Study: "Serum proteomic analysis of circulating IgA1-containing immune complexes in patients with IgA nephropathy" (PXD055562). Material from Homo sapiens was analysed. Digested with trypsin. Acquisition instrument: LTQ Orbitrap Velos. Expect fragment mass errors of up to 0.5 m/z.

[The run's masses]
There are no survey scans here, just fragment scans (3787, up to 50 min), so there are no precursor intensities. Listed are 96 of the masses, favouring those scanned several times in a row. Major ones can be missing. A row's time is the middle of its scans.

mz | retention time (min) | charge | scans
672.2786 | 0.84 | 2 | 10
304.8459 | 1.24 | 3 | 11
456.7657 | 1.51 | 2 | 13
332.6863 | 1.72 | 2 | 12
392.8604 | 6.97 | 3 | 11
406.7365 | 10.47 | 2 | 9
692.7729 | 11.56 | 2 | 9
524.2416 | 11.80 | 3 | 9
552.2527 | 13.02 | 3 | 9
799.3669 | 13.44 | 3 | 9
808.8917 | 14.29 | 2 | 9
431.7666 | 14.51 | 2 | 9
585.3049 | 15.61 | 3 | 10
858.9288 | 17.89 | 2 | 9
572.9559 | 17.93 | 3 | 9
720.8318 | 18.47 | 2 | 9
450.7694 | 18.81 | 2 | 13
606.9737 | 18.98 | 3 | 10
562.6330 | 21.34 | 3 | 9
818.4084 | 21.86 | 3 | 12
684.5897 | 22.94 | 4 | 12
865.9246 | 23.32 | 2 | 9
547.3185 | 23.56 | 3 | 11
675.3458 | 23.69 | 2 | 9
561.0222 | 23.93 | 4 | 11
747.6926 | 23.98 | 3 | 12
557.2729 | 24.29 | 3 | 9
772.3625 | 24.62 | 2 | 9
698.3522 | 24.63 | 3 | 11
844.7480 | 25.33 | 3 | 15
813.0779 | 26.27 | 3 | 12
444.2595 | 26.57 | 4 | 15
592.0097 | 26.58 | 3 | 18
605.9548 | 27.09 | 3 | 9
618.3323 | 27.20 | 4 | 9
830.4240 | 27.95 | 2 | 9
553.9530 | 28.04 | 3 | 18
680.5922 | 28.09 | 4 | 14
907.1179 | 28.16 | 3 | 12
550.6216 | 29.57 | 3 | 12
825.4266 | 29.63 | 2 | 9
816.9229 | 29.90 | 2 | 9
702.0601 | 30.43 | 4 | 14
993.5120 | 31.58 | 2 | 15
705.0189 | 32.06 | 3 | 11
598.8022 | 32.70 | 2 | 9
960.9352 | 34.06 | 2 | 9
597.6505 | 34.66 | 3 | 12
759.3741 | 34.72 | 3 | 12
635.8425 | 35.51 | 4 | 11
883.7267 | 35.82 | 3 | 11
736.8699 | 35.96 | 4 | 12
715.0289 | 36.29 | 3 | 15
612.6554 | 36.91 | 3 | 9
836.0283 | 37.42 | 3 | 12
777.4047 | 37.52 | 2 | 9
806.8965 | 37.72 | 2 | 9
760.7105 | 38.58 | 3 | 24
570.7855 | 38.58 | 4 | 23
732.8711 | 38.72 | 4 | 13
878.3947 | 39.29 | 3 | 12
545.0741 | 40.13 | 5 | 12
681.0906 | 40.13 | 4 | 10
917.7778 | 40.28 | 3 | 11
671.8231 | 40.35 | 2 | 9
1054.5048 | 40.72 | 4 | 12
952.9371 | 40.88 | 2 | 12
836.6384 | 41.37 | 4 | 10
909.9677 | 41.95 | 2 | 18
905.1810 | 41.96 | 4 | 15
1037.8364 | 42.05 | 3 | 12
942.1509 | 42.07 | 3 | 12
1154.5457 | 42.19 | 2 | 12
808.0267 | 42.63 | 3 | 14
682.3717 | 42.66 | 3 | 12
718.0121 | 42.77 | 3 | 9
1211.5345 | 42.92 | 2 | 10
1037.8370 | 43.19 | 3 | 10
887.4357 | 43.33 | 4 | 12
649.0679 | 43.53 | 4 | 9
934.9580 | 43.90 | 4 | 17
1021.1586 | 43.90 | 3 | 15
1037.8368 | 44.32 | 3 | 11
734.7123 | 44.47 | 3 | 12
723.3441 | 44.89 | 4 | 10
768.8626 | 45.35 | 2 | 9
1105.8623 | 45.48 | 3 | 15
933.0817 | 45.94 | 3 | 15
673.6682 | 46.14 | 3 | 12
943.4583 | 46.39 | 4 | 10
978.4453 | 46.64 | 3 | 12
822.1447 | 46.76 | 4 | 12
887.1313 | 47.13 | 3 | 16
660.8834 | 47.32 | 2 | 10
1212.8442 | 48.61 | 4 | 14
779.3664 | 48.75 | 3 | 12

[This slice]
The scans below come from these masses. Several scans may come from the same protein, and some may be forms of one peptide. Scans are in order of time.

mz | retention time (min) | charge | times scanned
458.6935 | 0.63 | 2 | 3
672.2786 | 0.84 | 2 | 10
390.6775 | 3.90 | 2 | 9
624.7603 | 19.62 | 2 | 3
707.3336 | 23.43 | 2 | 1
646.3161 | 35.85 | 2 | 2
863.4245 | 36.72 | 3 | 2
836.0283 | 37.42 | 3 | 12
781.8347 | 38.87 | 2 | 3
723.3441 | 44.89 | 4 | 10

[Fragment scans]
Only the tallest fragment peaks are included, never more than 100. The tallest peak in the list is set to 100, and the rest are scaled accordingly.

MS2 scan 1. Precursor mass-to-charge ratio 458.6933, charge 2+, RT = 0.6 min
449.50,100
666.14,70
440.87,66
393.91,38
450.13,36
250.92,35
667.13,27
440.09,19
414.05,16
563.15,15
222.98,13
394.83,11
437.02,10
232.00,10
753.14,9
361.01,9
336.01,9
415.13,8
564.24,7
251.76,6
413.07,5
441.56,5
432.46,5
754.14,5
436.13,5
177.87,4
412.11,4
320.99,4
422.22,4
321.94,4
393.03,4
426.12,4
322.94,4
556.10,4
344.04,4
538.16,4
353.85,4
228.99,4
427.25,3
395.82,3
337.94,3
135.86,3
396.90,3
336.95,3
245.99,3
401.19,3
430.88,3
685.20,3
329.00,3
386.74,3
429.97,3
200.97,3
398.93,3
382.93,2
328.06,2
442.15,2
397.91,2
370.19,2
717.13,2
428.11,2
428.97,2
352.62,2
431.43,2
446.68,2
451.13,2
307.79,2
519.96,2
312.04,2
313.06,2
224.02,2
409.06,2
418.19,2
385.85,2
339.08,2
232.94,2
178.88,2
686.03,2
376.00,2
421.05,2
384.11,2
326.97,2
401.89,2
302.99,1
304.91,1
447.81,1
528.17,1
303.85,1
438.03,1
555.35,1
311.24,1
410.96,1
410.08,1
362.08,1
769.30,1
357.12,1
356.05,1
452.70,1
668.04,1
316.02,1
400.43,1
Annotation:
  232.00 y2
  361.01 y3
  563.15 y5
  666.14 y6
  753.14 y7
  250.92 b2
  556.10 b5
  685.20 b6
  344.04 y3-17
  336.01 b3-18
  437.02 b4-18
  538.16 b5-18
  222.98 a2
  449.50 precursor-18(2+)
  362.08 y3 isotope
  438.03 b4-18 isotope
  564.24 y5 isotope
  754.14 y7 isotope
Ranked matches: {"YSCTTEGR": "strong"}
Protein: Fibronectin (FN1, P02751)

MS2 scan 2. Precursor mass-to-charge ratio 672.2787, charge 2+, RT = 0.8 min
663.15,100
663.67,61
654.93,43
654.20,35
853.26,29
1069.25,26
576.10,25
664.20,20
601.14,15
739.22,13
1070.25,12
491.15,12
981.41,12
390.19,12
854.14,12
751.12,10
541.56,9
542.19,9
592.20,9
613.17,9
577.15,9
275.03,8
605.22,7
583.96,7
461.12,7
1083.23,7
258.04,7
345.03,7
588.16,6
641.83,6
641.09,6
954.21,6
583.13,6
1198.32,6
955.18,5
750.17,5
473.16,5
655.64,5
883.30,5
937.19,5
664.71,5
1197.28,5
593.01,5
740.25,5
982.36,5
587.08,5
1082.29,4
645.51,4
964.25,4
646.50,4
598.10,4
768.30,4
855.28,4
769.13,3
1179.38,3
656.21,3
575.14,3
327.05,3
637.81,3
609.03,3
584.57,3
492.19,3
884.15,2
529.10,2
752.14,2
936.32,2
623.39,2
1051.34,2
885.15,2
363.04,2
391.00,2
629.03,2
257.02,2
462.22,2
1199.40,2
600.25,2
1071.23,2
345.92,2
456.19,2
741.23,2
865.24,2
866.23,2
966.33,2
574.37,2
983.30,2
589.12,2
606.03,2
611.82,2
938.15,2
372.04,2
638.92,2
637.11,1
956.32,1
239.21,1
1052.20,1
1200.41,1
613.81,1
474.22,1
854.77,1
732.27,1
Annotation:
  275.03 y2
  390.19 y3
  461.12 y4
  576.10 y5
  739.22 y6
  853.26 y7
  981.41 y8
  1082.29 y9
  541.56 y9(2+)
  592.20 y10(2+)
  363.04 b4
  605.22 b6
  768.30 b7
  883.30 b8
  954.21 b9
  1069.25 b10
  1197.28 b11
  257.02 y2-18
  258.04 y2-17
  345.03 b4-18
  473.16 b5-18
  587.08 b6-18
  588.16 b6-17
  750.17 b7-18
  751.12 b7-17
  936.32 b9-18
  937.19 b9-17
  1051.34 b10-18
  1179.38 b11-18
  491.15 b5 or y8(2+)
  663.15 precursor-18(2+)
  391.00 y3 isotope
  462.22 y4 isotope
  577.15 y5 isotope
  589.12 b6-17 isotope
  606.03 b6 isotope
  752.14 b7-17 isotope
  854.14 y7 isotope
  884.15 b8 isotope
  938.15 b9-17 isotope
  982.36 y8 isotope
  1070.25 b10 isotope
Ranked matches: {"CGTTQNYDADQK": "very strong"}
Protein: Fibronectin (FN1, P02751)

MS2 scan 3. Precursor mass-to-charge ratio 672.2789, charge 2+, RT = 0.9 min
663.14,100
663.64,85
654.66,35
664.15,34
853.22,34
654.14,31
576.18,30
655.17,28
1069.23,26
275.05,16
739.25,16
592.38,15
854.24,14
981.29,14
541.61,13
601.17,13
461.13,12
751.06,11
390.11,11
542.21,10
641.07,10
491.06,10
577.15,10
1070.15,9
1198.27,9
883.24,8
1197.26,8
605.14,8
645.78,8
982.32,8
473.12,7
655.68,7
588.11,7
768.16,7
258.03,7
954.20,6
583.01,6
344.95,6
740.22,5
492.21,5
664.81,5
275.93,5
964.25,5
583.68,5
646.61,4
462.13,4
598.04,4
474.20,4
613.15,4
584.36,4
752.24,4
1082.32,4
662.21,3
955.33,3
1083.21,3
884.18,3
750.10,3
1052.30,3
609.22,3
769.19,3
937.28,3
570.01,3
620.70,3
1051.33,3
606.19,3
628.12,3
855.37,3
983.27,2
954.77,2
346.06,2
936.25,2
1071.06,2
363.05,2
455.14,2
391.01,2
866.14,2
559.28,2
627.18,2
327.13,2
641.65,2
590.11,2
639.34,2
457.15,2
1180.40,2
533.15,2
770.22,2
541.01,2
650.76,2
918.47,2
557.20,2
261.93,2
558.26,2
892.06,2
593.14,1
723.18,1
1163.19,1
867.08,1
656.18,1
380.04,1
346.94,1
The same precursor as scan 2 and at about the same time. Shared peaks include scan 2's y4, y5, y6, y7, y8, y9, y9(2+) and y10(2+).
Annotation:
  275.05 y2
  390.11 y3
  461.13 y4
  576.18 y5
  739.25 y6
  853.22 y7
  981.29 y8
  1082.32 y9
  541.61 y9(2+)
  592.38 y10(2+)
  620.70 y11(2+)
  363.05 b4
  491.06 b5
  605.14 b6
  768.16 b7
  883.24 b8
  954.20 b9
  1069.23 b10
  1197.26 b11
  258.03 y2-17
  964.25 y8-17
  344.95 b4-18
  473.12 b5-18
  588.11 b6-17
  750.10 b7-18
  866.14 b8-17
  936.25 b9-18
  937.28 b9-17
  1051.33 b10-18
  1052.30 b10-17
  663.14 precursor-18(2+)
  391.01 y3 isotope
  462.13 y4 isotope
  577.15 y5 isotope
  606.19 b6 isotope
  769.19 b7 isotope
  854.24 y7 isotope
  867.08 b8-17 isotope
  884.18 b8 isotope
  982.32 y8 isotope
  1070.15 b10 isotope
Ranked matches: {"CGTTQNYDADQK": "very strong"}
Protein: Fibronectin (FN1, P02751)

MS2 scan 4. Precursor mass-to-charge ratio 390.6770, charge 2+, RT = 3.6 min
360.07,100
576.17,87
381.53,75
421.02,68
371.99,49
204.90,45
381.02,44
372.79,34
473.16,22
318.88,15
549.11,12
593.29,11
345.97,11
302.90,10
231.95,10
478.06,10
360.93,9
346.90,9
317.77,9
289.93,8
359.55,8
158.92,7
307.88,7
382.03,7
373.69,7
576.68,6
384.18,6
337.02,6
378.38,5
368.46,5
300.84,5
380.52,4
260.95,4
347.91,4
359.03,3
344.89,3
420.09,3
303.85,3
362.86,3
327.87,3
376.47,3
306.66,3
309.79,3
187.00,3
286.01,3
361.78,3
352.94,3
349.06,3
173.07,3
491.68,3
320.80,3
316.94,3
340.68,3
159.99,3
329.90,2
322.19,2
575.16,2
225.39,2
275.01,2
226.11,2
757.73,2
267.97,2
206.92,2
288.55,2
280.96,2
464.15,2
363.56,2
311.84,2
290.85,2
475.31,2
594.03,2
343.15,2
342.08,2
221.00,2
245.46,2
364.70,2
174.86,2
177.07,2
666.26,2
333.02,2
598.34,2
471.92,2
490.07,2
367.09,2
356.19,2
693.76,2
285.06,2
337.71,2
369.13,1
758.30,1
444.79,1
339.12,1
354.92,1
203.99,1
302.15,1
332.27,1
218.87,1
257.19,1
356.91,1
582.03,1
Annotation:
  231.95 y2
  302.90 y3
  360.07 y4
  473.16 y5
  576.17 y6
  204.90 b2
  307.88 b3
  421.02 b4
  478.06 b5
  549.11 b6
  286.01 y3-17
  187.00 b2-18
  289.93 b3-18
  381.53 precursor-18(2+)
  360.93 y4 isotope
Ranked matches: {"CTCIGAGR": "very strong"}
Protein: Fibronectin (FN1, P02751)

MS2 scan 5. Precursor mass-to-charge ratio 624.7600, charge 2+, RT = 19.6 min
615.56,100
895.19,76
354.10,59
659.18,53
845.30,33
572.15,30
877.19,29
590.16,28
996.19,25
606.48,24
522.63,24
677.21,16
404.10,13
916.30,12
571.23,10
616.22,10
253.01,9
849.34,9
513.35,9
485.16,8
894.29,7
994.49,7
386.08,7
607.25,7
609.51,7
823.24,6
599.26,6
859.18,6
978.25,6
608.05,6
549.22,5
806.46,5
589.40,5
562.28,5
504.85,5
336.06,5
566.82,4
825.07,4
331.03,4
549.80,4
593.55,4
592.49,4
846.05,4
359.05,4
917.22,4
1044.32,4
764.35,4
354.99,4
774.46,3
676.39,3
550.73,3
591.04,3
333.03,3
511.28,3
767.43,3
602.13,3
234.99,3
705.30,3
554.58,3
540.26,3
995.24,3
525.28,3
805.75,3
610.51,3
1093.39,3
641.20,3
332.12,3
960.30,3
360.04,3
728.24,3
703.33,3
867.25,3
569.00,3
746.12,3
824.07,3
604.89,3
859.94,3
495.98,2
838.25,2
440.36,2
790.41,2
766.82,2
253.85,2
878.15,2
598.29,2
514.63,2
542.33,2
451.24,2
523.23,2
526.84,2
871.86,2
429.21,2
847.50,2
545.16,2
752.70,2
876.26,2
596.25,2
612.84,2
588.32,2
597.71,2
Annotation:
  253.01 y2
  354.10 y3
  485.16 y4
  572.15 y5
  659.18 y6
  845.30 y7
  916.30 y8
  1044.32 y9
  522.63 y9(2+)
  333.03 b3
  404.10 b4
  590.16 b5
  677.21 b6
  895.19 b8
  996.19 b9
  1093.39 b10
  234.99 y2-18
  336.06 y3-18
  641.20 y6-18
  386.08 b4-18
  877.19 b8-18
  978.25 b9-18
  615.56 precursor-18(2+)
  354.99 y3 isotope
  591.04 b5 isotope
  917.22 y8 isotope
Ranked matches: {"TCQAWSSMTPH": "very strong"}
Protein: Apolipoprotein(a) (LPA, P08519) (or a close relative)

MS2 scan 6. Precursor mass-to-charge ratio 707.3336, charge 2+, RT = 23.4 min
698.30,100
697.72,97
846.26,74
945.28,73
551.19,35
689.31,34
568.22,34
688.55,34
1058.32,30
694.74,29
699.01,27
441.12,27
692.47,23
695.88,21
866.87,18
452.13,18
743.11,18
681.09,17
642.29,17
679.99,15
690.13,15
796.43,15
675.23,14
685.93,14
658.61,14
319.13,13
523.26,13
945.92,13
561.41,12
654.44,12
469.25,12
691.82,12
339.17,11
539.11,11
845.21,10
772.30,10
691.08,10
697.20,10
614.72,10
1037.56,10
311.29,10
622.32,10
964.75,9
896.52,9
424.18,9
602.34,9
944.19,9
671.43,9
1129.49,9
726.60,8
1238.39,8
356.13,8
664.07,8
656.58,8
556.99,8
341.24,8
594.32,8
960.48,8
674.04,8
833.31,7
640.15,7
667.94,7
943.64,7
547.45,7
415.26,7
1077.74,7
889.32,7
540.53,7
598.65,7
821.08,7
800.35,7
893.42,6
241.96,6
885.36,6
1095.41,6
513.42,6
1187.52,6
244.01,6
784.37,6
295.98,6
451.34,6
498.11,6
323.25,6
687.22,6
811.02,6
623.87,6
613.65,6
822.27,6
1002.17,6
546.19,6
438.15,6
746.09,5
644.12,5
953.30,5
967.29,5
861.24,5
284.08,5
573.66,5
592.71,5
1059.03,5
Annotation:
  319.13 y3
  539.11 y5
  642.29 y6
  743.11 y7
  846.26 y8
  945.28 y9
  1058.32 y10
  1129.49 y11
  622.32 y12(2+)
  356.13 b4
  469.25 b5
  568.22 b6
  772.30 b8
  1095.41 b11
  244.01 y2-18
  452.13 b5-17
  551.19 b6-17
  441.12 a5
  698.30 precursor-18(2+)
Ranked matches: {"LGNALVCTCYGGSR": "very strong"}
Protein: Fibronectin (FN1, P02751)

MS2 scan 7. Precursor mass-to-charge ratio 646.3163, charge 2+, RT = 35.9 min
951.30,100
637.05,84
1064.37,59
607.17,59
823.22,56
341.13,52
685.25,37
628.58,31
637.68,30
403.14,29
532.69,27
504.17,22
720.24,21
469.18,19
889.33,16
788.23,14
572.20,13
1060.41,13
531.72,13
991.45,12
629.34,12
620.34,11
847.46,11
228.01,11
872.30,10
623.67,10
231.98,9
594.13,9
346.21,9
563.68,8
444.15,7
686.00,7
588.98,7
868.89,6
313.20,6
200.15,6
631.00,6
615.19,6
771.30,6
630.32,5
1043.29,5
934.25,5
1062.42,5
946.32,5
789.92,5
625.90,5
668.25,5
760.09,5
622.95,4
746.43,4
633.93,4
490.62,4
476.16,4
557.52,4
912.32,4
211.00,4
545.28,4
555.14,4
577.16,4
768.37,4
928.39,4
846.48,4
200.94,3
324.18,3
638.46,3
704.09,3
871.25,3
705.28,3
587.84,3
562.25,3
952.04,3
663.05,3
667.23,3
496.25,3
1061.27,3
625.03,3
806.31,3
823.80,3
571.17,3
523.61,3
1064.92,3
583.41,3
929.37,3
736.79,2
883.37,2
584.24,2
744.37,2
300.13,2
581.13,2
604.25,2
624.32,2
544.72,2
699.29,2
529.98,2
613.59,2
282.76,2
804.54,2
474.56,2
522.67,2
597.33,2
Annotation:
  231.98 y2
  346.21 y3
  403.14 y4
  504.17 y5
  607.17 y6
  720.24 y7
  823.22 y8
  951.30 y9
  1064.37 y10
  532.69 y10(2+)
  228.01 b2
  341.13 b3
  469.18 b4
  572.20 b5
  685.25 b6
  788.23 b7
  889.33 b8
  946.32 b9
  1060.41 b10
  934.25 y9-17
  211.00 b2-17
  324.18 b3-17
  555.14 b5-17
  667.23 b6-18
  668.25 b6-17
  771.30 b7-17
  871.25 b8-18
  872.30 b8-17
  928.39 b9-18
  200.15 a2
  313.20 a3
  637.05 precursor-18(2+)
  1061.27 b10 isotope
Ranked matches: {"NLLQCICTGNGR": "very strong"}
Protein: Fibronectin (FN1, P02751)

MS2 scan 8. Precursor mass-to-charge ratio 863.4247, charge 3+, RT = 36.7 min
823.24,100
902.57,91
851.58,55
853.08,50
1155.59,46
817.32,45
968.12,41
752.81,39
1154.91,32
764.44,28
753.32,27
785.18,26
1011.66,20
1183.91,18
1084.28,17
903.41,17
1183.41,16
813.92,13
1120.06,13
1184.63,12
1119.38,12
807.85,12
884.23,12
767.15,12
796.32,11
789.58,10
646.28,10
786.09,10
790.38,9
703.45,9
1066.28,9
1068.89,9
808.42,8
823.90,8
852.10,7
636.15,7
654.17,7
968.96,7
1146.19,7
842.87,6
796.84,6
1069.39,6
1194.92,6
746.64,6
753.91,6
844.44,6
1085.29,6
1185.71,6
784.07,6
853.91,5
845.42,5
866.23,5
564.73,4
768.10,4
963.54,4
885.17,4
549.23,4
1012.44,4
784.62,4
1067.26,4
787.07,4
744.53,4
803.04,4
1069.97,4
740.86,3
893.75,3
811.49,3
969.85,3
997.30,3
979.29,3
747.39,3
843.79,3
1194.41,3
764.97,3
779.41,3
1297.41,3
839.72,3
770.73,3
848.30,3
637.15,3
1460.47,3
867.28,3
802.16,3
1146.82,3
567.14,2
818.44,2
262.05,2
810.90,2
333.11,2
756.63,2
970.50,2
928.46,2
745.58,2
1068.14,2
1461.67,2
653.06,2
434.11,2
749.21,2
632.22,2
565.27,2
Annotation:
  567.14 y6
  654.17 y7
  785.18 y8
  884.23 y9
  997.30 y10
  1084.28 y11
  1183.41 y12
  1297.41 y13
  1460.47 y14
  632.22 b6
  817.32 b8
  564.73 b11(2+)
  646.28 b12(2+)
  703.45 b13(2+)
  752.81 b14(2+)
  796.32 b15(2+)
  853.08 b16(2+)
  902.57 b17(2+)
  968.12 b18(2+)
  1011.66 b19(2+)
  1068.89 b20(2+)
  1120.06 b21(2+)
  1155.59 b22(2+)
  1183.91 b23(2+)
  789.58 b23(3+)
  823.24 b24(3+)
  262.05 y3-18
  333.11 y4-18
  434.11 y5-18
  636.15 y7-18
  767.15 y8-18
  866.23 y9-18
  1066.28 y11-18
  637.15 y7-18 isotope
  768.10 y8-18 isotope
  786.09 y8 isotope
  818.44 b8 isotope
  867.28 y9-18 isotope
  885.17 y9 isotope
  1067.26 y11-18 isotope
  1085.29 y11 isotope
Ranked matches: {"TVDKSTGKPTLYNVSLVMSDTAGTC": "very strong"}
Protein: Immunoglobulin mu heavy chain (P0DOX6)

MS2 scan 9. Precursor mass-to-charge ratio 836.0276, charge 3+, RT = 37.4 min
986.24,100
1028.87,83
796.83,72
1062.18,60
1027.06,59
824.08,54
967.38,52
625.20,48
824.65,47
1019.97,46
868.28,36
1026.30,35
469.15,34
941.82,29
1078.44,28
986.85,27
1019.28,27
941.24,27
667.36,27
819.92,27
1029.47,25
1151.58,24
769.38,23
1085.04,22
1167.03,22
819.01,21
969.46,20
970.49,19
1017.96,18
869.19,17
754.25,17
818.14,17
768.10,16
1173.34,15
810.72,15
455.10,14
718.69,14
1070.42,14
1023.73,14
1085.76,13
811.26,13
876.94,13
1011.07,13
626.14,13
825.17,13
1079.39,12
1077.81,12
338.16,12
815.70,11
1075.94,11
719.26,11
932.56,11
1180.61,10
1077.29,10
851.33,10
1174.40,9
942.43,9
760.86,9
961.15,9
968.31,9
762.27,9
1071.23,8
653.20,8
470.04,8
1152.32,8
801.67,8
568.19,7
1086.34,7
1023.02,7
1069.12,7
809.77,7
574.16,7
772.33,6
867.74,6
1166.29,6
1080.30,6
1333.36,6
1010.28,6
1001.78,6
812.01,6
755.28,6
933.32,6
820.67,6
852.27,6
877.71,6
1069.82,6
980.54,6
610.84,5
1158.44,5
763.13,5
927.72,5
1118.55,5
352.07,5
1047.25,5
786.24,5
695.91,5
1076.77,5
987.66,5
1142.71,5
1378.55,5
Annotation:
  338.16 y2
  469.15 y3
  568.19 y4
  625.20 y5
  868.28 y7
  969.46 y8
  1070.42 y9
  1173.34 y10
  1026.30 y18(2+)
  1077.81 y19(2+)
  1151.58 y20(2+)
  768.10 y20(3+)
  352.07 b3
  455.10 b4
  610.84 b11(2+)
  1333.36 b12
  667.36 b12(2+)
  718.69 b13(2+)
  769.38 b14(2+)
  819.92 b15(2+)
  941.82 b17(2+)
  1019.28 b19(2+)
  1085.04 b20(2+)
  851.33 y7-17
  810.72 b15-18(2+)
  1075.94 b20-18(2+)
  754.25 y6 or b7
  876.94 b16(2+) or y15(2+)
  470.04 y3 isotope
  626.14 y5 isotope
  852.27 y7-17 isotope
  869.19 y7 isotope
  1071.23 y9 isotope
  1174.40 y10 isotope
Ranked matches: {"FGFCPMAAHEEICTTNEGVMYR": "very strong"}
Protein: Fibronectin (FN1, P02751)

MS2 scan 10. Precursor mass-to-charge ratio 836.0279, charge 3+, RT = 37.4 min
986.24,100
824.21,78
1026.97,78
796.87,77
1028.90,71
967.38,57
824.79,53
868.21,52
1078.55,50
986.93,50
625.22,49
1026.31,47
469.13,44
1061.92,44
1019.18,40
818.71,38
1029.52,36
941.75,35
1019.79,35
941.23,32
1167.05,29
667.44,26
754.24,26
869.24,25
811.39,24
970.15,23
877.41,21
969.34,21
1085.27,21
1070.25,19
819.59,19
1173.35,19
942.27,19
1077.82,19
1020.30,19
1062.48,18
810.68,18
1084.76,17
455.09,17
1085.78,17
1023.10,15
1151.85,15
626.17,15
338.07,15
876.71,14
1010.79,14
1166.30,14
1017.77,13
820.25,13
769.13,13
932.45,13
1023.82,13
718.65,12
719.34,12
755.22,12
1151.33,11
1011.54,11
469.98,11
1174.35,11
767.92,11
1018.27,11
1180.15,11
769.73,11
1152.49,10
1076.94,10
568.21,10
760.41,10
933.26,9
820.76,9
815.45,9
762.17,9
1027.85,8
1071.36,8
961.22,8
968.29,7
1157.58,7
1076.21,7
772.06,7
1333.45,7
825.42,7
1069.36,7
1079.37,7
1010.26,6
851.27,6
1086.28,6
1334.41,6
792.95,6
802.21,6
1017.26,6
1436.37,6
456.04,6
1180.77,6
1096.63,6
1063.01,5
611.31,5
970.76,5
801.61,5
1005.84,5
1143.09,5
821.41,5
The same precursor as scan 9 and at about the same time. The peaks in common include scan 9's y4, y5, y7, y8, y10, y18(2+), y19(2+) and y20(2+).
Annotation:
  338.07 y2
  469.13 y3
  568.21 y4
  625.22 y5
  868.21 y7
  969.34 y8
  1173.35 y10
  1026.31 y18(2+)
  1077.82 y19(2+)
  1151.33 y20(2+)
  1180.15 y21(2+)
  455.09 b4
  1333.45 b12
  667.44 b12(2+)
  1436.37 b13
  718.65 b13(2+)
  769.13 b14(2+)
  820.25 b15(2+)
  941.75 b17(2+)
  970.15 b18(2+)
  1019.18 b19(2+)
  1084.76 b20(2+)
  1166.30 b21(2+)
  851.27 y7-17
  760.41 b14-18(2+)
  932.45 b17-18(2+)
  1157.58 b21-18(2+)
  754.24 y6 or b7
  876.71 y15(2+) or b16(2+)
  456.04 b4 isotope
  469.98 y3 isotope
  626.17 y5 isotope
  869.24 y7 isotope
  1174.35 y10 isotope
  1334.41 b12 isotope
Ranked matches: {"FGFCPMAAHEEICTTNEGVMYR": "very strong"}
Protein: Fibronectin (FN1, P02751)

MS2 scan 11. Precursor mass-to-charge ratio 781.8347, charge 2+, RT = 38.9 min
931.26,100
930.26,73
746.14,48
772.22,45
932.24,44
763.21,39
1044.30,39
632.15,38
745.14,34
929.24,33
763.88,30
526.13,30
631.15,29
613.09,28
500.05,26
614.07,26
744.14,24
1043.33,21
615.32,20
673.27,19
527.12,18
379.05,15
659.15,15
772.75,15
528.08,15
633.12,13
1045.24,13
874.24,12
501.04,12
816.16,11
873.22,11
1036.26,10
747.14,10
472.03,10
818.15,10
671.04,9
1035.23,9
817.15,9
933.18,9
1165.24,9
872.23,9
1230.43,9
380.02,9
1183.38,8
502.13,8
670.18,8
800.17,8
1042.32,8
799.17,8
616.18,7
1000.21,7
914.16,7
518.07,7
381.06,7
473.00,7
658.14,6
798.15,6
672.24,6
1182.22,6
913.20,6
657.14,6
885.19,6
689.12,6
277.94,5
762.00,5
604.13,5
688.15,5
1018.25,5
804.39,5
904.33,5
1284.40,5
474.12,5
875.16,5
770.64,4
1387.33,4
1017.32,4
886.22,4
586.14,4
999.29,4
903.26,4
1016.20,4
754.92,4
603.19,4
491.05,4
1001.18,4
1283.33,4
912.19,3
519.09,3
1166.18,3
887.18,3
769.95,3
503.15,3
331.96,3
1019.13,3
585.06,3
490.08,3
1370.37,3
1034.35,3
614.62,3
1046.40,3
Annotation:
  277.94 y2
  379.05 y3
  526.13 y4
  657.14 y5
  744.14 y6
  873.22 y7
  930.26 y8
  1043.33 y9
  331.96 b3
  518.07 b4
  631.15 b5
  688.15 b6
  904.33 b8
  1035.23 b9
  1283.33 b11
  912.19 y8-18
  913.20 y8-17
  500.05 b4-18
  613.09 b5-18
  670.18 b6-18
  799.17 b7-18
  1017.32 b9-18
  490.08 a4
  603.19 a5
  772.75 precursor-17(2+)
  501.04 b4-18 isotope
Ranked matches: {"ESDWLGESMFTCR selected as M+2": "strong"}
Protein: Immunoglobulin mu heavy chain (P0DOX6)

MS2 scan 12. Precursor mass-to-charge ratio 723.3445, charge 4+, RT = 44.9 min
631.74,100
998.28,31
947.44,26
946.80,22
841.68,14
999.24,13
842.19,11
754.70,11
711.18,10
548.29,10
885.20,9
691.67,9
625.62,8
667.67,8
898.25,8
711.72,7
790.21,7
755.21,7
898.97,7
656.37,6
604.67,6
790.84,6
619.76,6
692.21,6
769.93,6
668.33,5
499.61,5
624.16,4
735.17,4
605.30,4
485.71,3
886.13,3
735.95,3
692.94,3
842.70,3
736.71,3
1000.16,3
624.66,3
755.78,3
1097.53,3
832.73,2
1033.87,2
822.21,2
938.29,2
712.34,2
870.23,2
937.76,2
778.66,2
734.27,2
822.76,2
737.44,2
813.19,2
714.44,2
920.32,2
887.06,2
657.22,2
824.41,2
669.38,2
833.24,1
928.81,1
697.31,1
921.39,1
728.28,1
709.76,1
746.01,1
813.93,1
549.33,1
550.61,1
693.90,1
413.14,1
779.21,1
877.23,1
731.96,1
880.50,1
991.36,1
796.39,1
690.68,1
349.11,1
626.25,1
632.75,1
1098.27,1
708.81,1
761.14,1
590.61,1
Annotation:
  711.18 y13(2+)
  754.70 y14(2+)
  841.68 y16(2+)
  898.25 y17(2+)
  947.44 y18(2+)
  631.74 y18(3+)
  885.20 b7
  998.28 b8
  548.29 b9(2+)
  691.67 b12(2+)
  735.17 b13(2+)
  822.21 b15(2+)
  1097.53 b20(2+)
  625.62 y18-18(3+)
  886.13 b7 isotope
  999.24 b8 isotope
Ranked matches: {"KLFDYCDIPLCASSSFDCGKPQVEPK": "very strong"}
Protein: Apolipoprotein(a) (LPA, P08519)

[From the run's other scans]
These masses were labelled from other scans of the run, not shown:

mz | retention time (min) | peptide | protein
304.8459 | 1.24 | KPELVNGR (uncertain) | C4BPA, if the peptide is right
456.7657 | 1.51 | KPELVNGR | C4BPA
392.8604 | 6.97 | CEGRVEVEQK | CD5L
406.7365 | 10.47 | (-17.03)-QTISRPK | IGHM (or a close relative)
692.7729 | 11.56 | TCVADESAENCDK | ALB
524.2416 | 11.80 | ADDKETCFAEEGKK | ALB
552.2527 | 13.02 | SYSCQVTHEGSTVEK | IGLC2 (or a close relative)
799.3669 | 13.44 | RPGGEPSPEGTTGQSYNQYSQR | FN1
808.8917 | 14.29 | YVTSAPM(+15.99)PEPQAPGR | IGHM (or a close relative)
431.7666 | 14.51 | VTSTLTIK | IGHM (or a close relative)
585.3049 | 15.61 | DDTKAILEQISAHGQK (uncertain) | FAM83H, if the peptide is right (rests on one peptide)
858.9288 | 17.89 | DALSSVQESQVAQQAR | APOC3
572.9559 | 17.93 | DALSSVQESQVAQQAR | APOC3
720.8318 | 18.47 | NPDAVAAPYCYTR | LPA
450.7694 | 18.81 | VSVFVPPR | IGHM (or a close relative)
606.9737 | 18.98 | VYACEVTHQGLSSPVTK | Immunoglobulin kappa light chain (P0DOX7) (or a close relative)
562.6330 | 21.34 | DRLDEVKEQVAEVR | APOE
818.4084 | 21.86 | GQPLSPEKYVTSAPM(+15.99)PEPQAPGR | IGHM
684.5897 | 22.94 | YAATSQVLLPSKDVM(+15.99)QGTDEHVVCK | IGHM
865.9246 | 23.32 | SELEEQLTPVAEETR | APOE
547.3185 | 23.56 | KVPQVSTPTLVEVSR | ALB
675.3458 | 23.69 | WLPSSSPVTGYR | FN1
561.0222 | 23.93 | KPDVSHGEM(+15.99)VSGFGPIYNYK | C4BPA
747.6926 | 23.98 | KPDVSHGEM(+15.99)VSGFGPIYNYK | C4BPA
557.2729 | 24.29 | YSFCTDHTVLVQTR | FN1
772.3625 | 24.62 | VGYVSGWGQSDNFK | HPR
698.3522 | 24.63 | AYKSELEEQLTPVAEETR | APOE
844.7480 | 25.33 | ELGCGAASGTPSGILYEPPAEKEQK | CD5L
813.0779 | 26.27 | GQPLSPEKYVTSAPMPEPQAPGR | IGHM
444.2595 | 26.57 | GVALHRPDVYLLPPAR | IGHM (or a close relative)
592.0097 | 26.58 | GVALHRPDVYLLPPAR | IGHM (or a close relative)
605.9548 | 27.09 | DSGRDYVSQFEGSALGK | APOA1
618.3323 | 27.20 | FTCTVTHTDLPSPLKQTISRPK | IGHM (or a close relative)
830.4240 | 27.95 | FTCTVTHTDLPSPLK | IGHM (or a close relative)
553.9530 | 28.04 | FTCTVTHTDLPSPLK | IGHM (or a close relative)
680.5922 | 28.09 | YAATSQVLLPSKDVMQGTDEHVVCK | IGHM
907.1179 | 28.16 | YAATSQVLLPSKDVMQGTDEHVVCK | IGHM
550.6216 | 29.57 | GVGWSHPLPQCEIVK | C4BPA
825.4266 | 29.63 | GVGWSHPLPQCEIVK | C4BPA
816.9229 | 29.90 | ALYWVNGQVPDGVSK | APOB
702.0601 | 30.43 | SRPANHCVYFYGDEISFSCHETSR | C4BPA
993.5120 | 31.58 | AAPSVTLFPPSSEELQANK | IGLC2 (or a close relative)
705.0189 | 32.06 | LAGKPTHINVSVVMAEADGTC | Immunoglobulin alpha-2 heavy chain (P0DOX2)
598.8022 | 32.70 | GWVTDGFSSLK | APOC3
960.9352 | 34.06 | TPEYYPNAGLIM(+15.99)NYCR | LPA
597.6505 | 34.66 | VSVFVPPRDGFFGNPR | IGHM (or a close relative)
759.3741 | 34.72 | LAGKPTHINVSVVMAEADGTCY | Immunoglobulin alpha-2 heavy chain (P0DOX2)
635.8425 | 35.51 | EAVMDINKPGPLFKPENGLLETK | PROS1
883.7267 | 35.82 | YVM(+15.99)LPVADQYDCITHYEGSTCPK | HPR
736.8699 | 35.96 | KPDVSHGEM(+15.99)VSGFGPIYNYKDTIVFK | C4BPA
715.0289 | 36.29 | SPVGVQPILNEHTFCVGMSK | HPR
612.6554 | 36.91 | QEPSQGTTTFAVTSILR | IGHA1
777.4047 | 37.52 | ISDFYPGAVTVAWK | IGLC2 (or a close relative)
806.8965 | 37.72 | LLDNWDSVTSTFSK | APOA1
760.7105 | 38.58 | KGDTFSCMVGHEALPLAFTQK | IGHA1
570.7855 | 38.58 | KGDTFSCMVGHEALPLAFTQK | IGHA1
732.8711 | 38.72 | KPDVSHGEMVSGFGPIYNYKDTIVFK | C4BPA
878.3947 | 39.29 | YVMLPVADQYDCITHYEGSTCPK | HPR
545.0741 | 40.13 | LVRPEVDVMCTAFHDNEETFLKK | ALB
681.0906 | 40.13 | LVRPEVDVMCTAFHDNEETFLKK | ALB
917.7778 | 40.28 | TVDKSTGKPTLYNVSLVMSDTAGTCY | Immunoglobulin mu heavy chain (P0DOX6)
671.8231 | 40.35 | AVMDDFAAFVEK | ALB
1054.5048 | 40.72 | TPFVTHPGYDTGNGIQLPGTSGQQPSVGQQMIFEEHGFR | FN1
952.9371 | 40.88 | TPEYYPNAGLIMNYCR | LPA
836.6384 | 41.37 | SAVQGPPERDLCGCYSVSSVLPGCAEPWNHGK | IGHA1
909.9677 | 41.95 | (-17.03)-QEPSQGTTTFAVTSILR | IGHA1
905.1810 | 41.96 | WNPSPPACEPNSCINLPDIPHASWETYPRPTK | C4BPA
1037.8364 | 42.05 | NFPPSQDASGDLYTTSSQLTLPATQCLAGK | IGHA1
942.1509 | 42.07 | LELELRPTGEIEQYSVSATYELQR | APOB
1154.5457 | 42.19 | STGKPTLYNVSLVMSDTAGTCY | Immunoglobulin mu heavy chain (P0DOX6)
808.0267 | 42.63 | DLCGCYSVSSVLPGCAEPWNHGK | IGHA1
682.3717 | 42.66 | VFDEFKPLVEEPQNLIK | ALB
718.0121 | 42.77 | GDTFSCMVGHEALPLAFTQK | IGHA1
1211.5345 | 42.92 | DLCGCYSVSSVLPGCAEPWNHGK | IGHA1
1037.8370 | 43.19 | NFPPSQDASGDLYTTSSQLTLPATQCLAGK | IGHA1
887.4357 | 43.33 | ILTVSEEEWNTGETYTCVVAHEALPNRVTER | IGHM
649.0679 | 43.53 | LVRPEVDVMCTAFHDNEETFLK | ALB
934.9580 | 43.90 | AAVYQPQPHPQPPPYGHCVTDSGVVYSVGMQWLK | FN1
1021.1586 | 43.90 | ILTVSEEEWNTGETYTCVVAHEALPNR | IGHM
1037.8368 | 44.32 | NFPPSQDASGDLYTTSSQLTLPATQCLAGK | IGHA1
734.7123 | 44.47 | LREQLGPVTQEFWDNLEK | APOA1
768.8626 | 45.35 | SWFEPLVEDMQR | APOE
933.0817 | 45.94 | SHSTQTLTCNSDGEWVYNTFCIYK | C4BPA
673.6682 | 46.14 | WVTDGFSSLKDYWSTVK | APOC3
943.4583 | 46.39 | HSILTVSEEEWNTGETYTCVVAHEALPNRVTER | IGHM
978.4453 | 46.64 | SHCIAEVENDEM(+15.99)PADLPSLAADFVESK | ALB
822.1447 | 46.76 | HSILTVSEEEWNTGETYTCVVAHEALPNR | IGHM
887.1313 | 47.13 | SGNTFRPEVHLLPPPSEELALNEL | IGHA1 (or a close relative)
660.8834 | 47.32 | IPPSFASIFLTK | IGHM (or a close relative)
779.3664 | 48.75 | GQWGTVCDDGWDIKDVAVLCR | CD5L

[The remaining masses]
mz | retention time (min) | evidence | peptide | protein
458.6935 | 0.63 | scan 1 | YSCTTEGR | FN1
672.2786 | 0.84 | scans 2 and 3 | CGTTQNYDADQK | FN1
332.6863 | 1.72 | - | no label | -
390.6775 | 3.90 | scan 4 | CTCIGAGR | FN1
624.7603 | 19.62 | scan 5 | TCQAWSSMTPH | LPA (or a close relative)
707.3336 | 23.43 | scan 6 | LGNALVCTCYGGSR | FN1
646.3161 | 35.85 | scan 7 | NLLQCICTGNGR | FN1
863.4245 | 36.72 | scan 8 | TVDKSTGKPTLYNVSLVMSDTAGTC | Immunoglobulin mu heavy chain (P0DOX6)
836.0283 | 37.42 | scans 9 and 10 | FGFCPMAAHEEICTTNEGVMYR | FN1
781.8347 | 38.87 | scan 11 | ESDWLGESMFTCR selected as M+2 | Immunoglobulin mu heavy chain (P0DOX6)
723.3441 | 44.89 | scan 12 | KLFDYCDIPLCASSSFDCGKPQVEPK | LPA
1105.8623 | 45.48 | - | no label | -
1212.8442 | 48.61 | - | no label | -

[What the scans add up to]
- Scans 1, 2, 3, 4, 6, 7, 9 and 10: 6 peptides of Fibronectin (FN1, P02751). These scans cover residues 70-83, 123-130, 254-265, 372-379 and 446-479 of its 2477 residues.
- Scans 5 and 12: 2 peptides of Apolipoprotein(a) (LPA, P08519). These scans cover residues 48-58 and 1789-1814 of its 2040 residues. 1 of the peptides could also come from a close relative.
- Scans 8 and 11: 2 peptides of Immunoglobulin mu heavy chain (P0DOX6). These scans cover residues 309-321 and 551-575 of its 576 residues.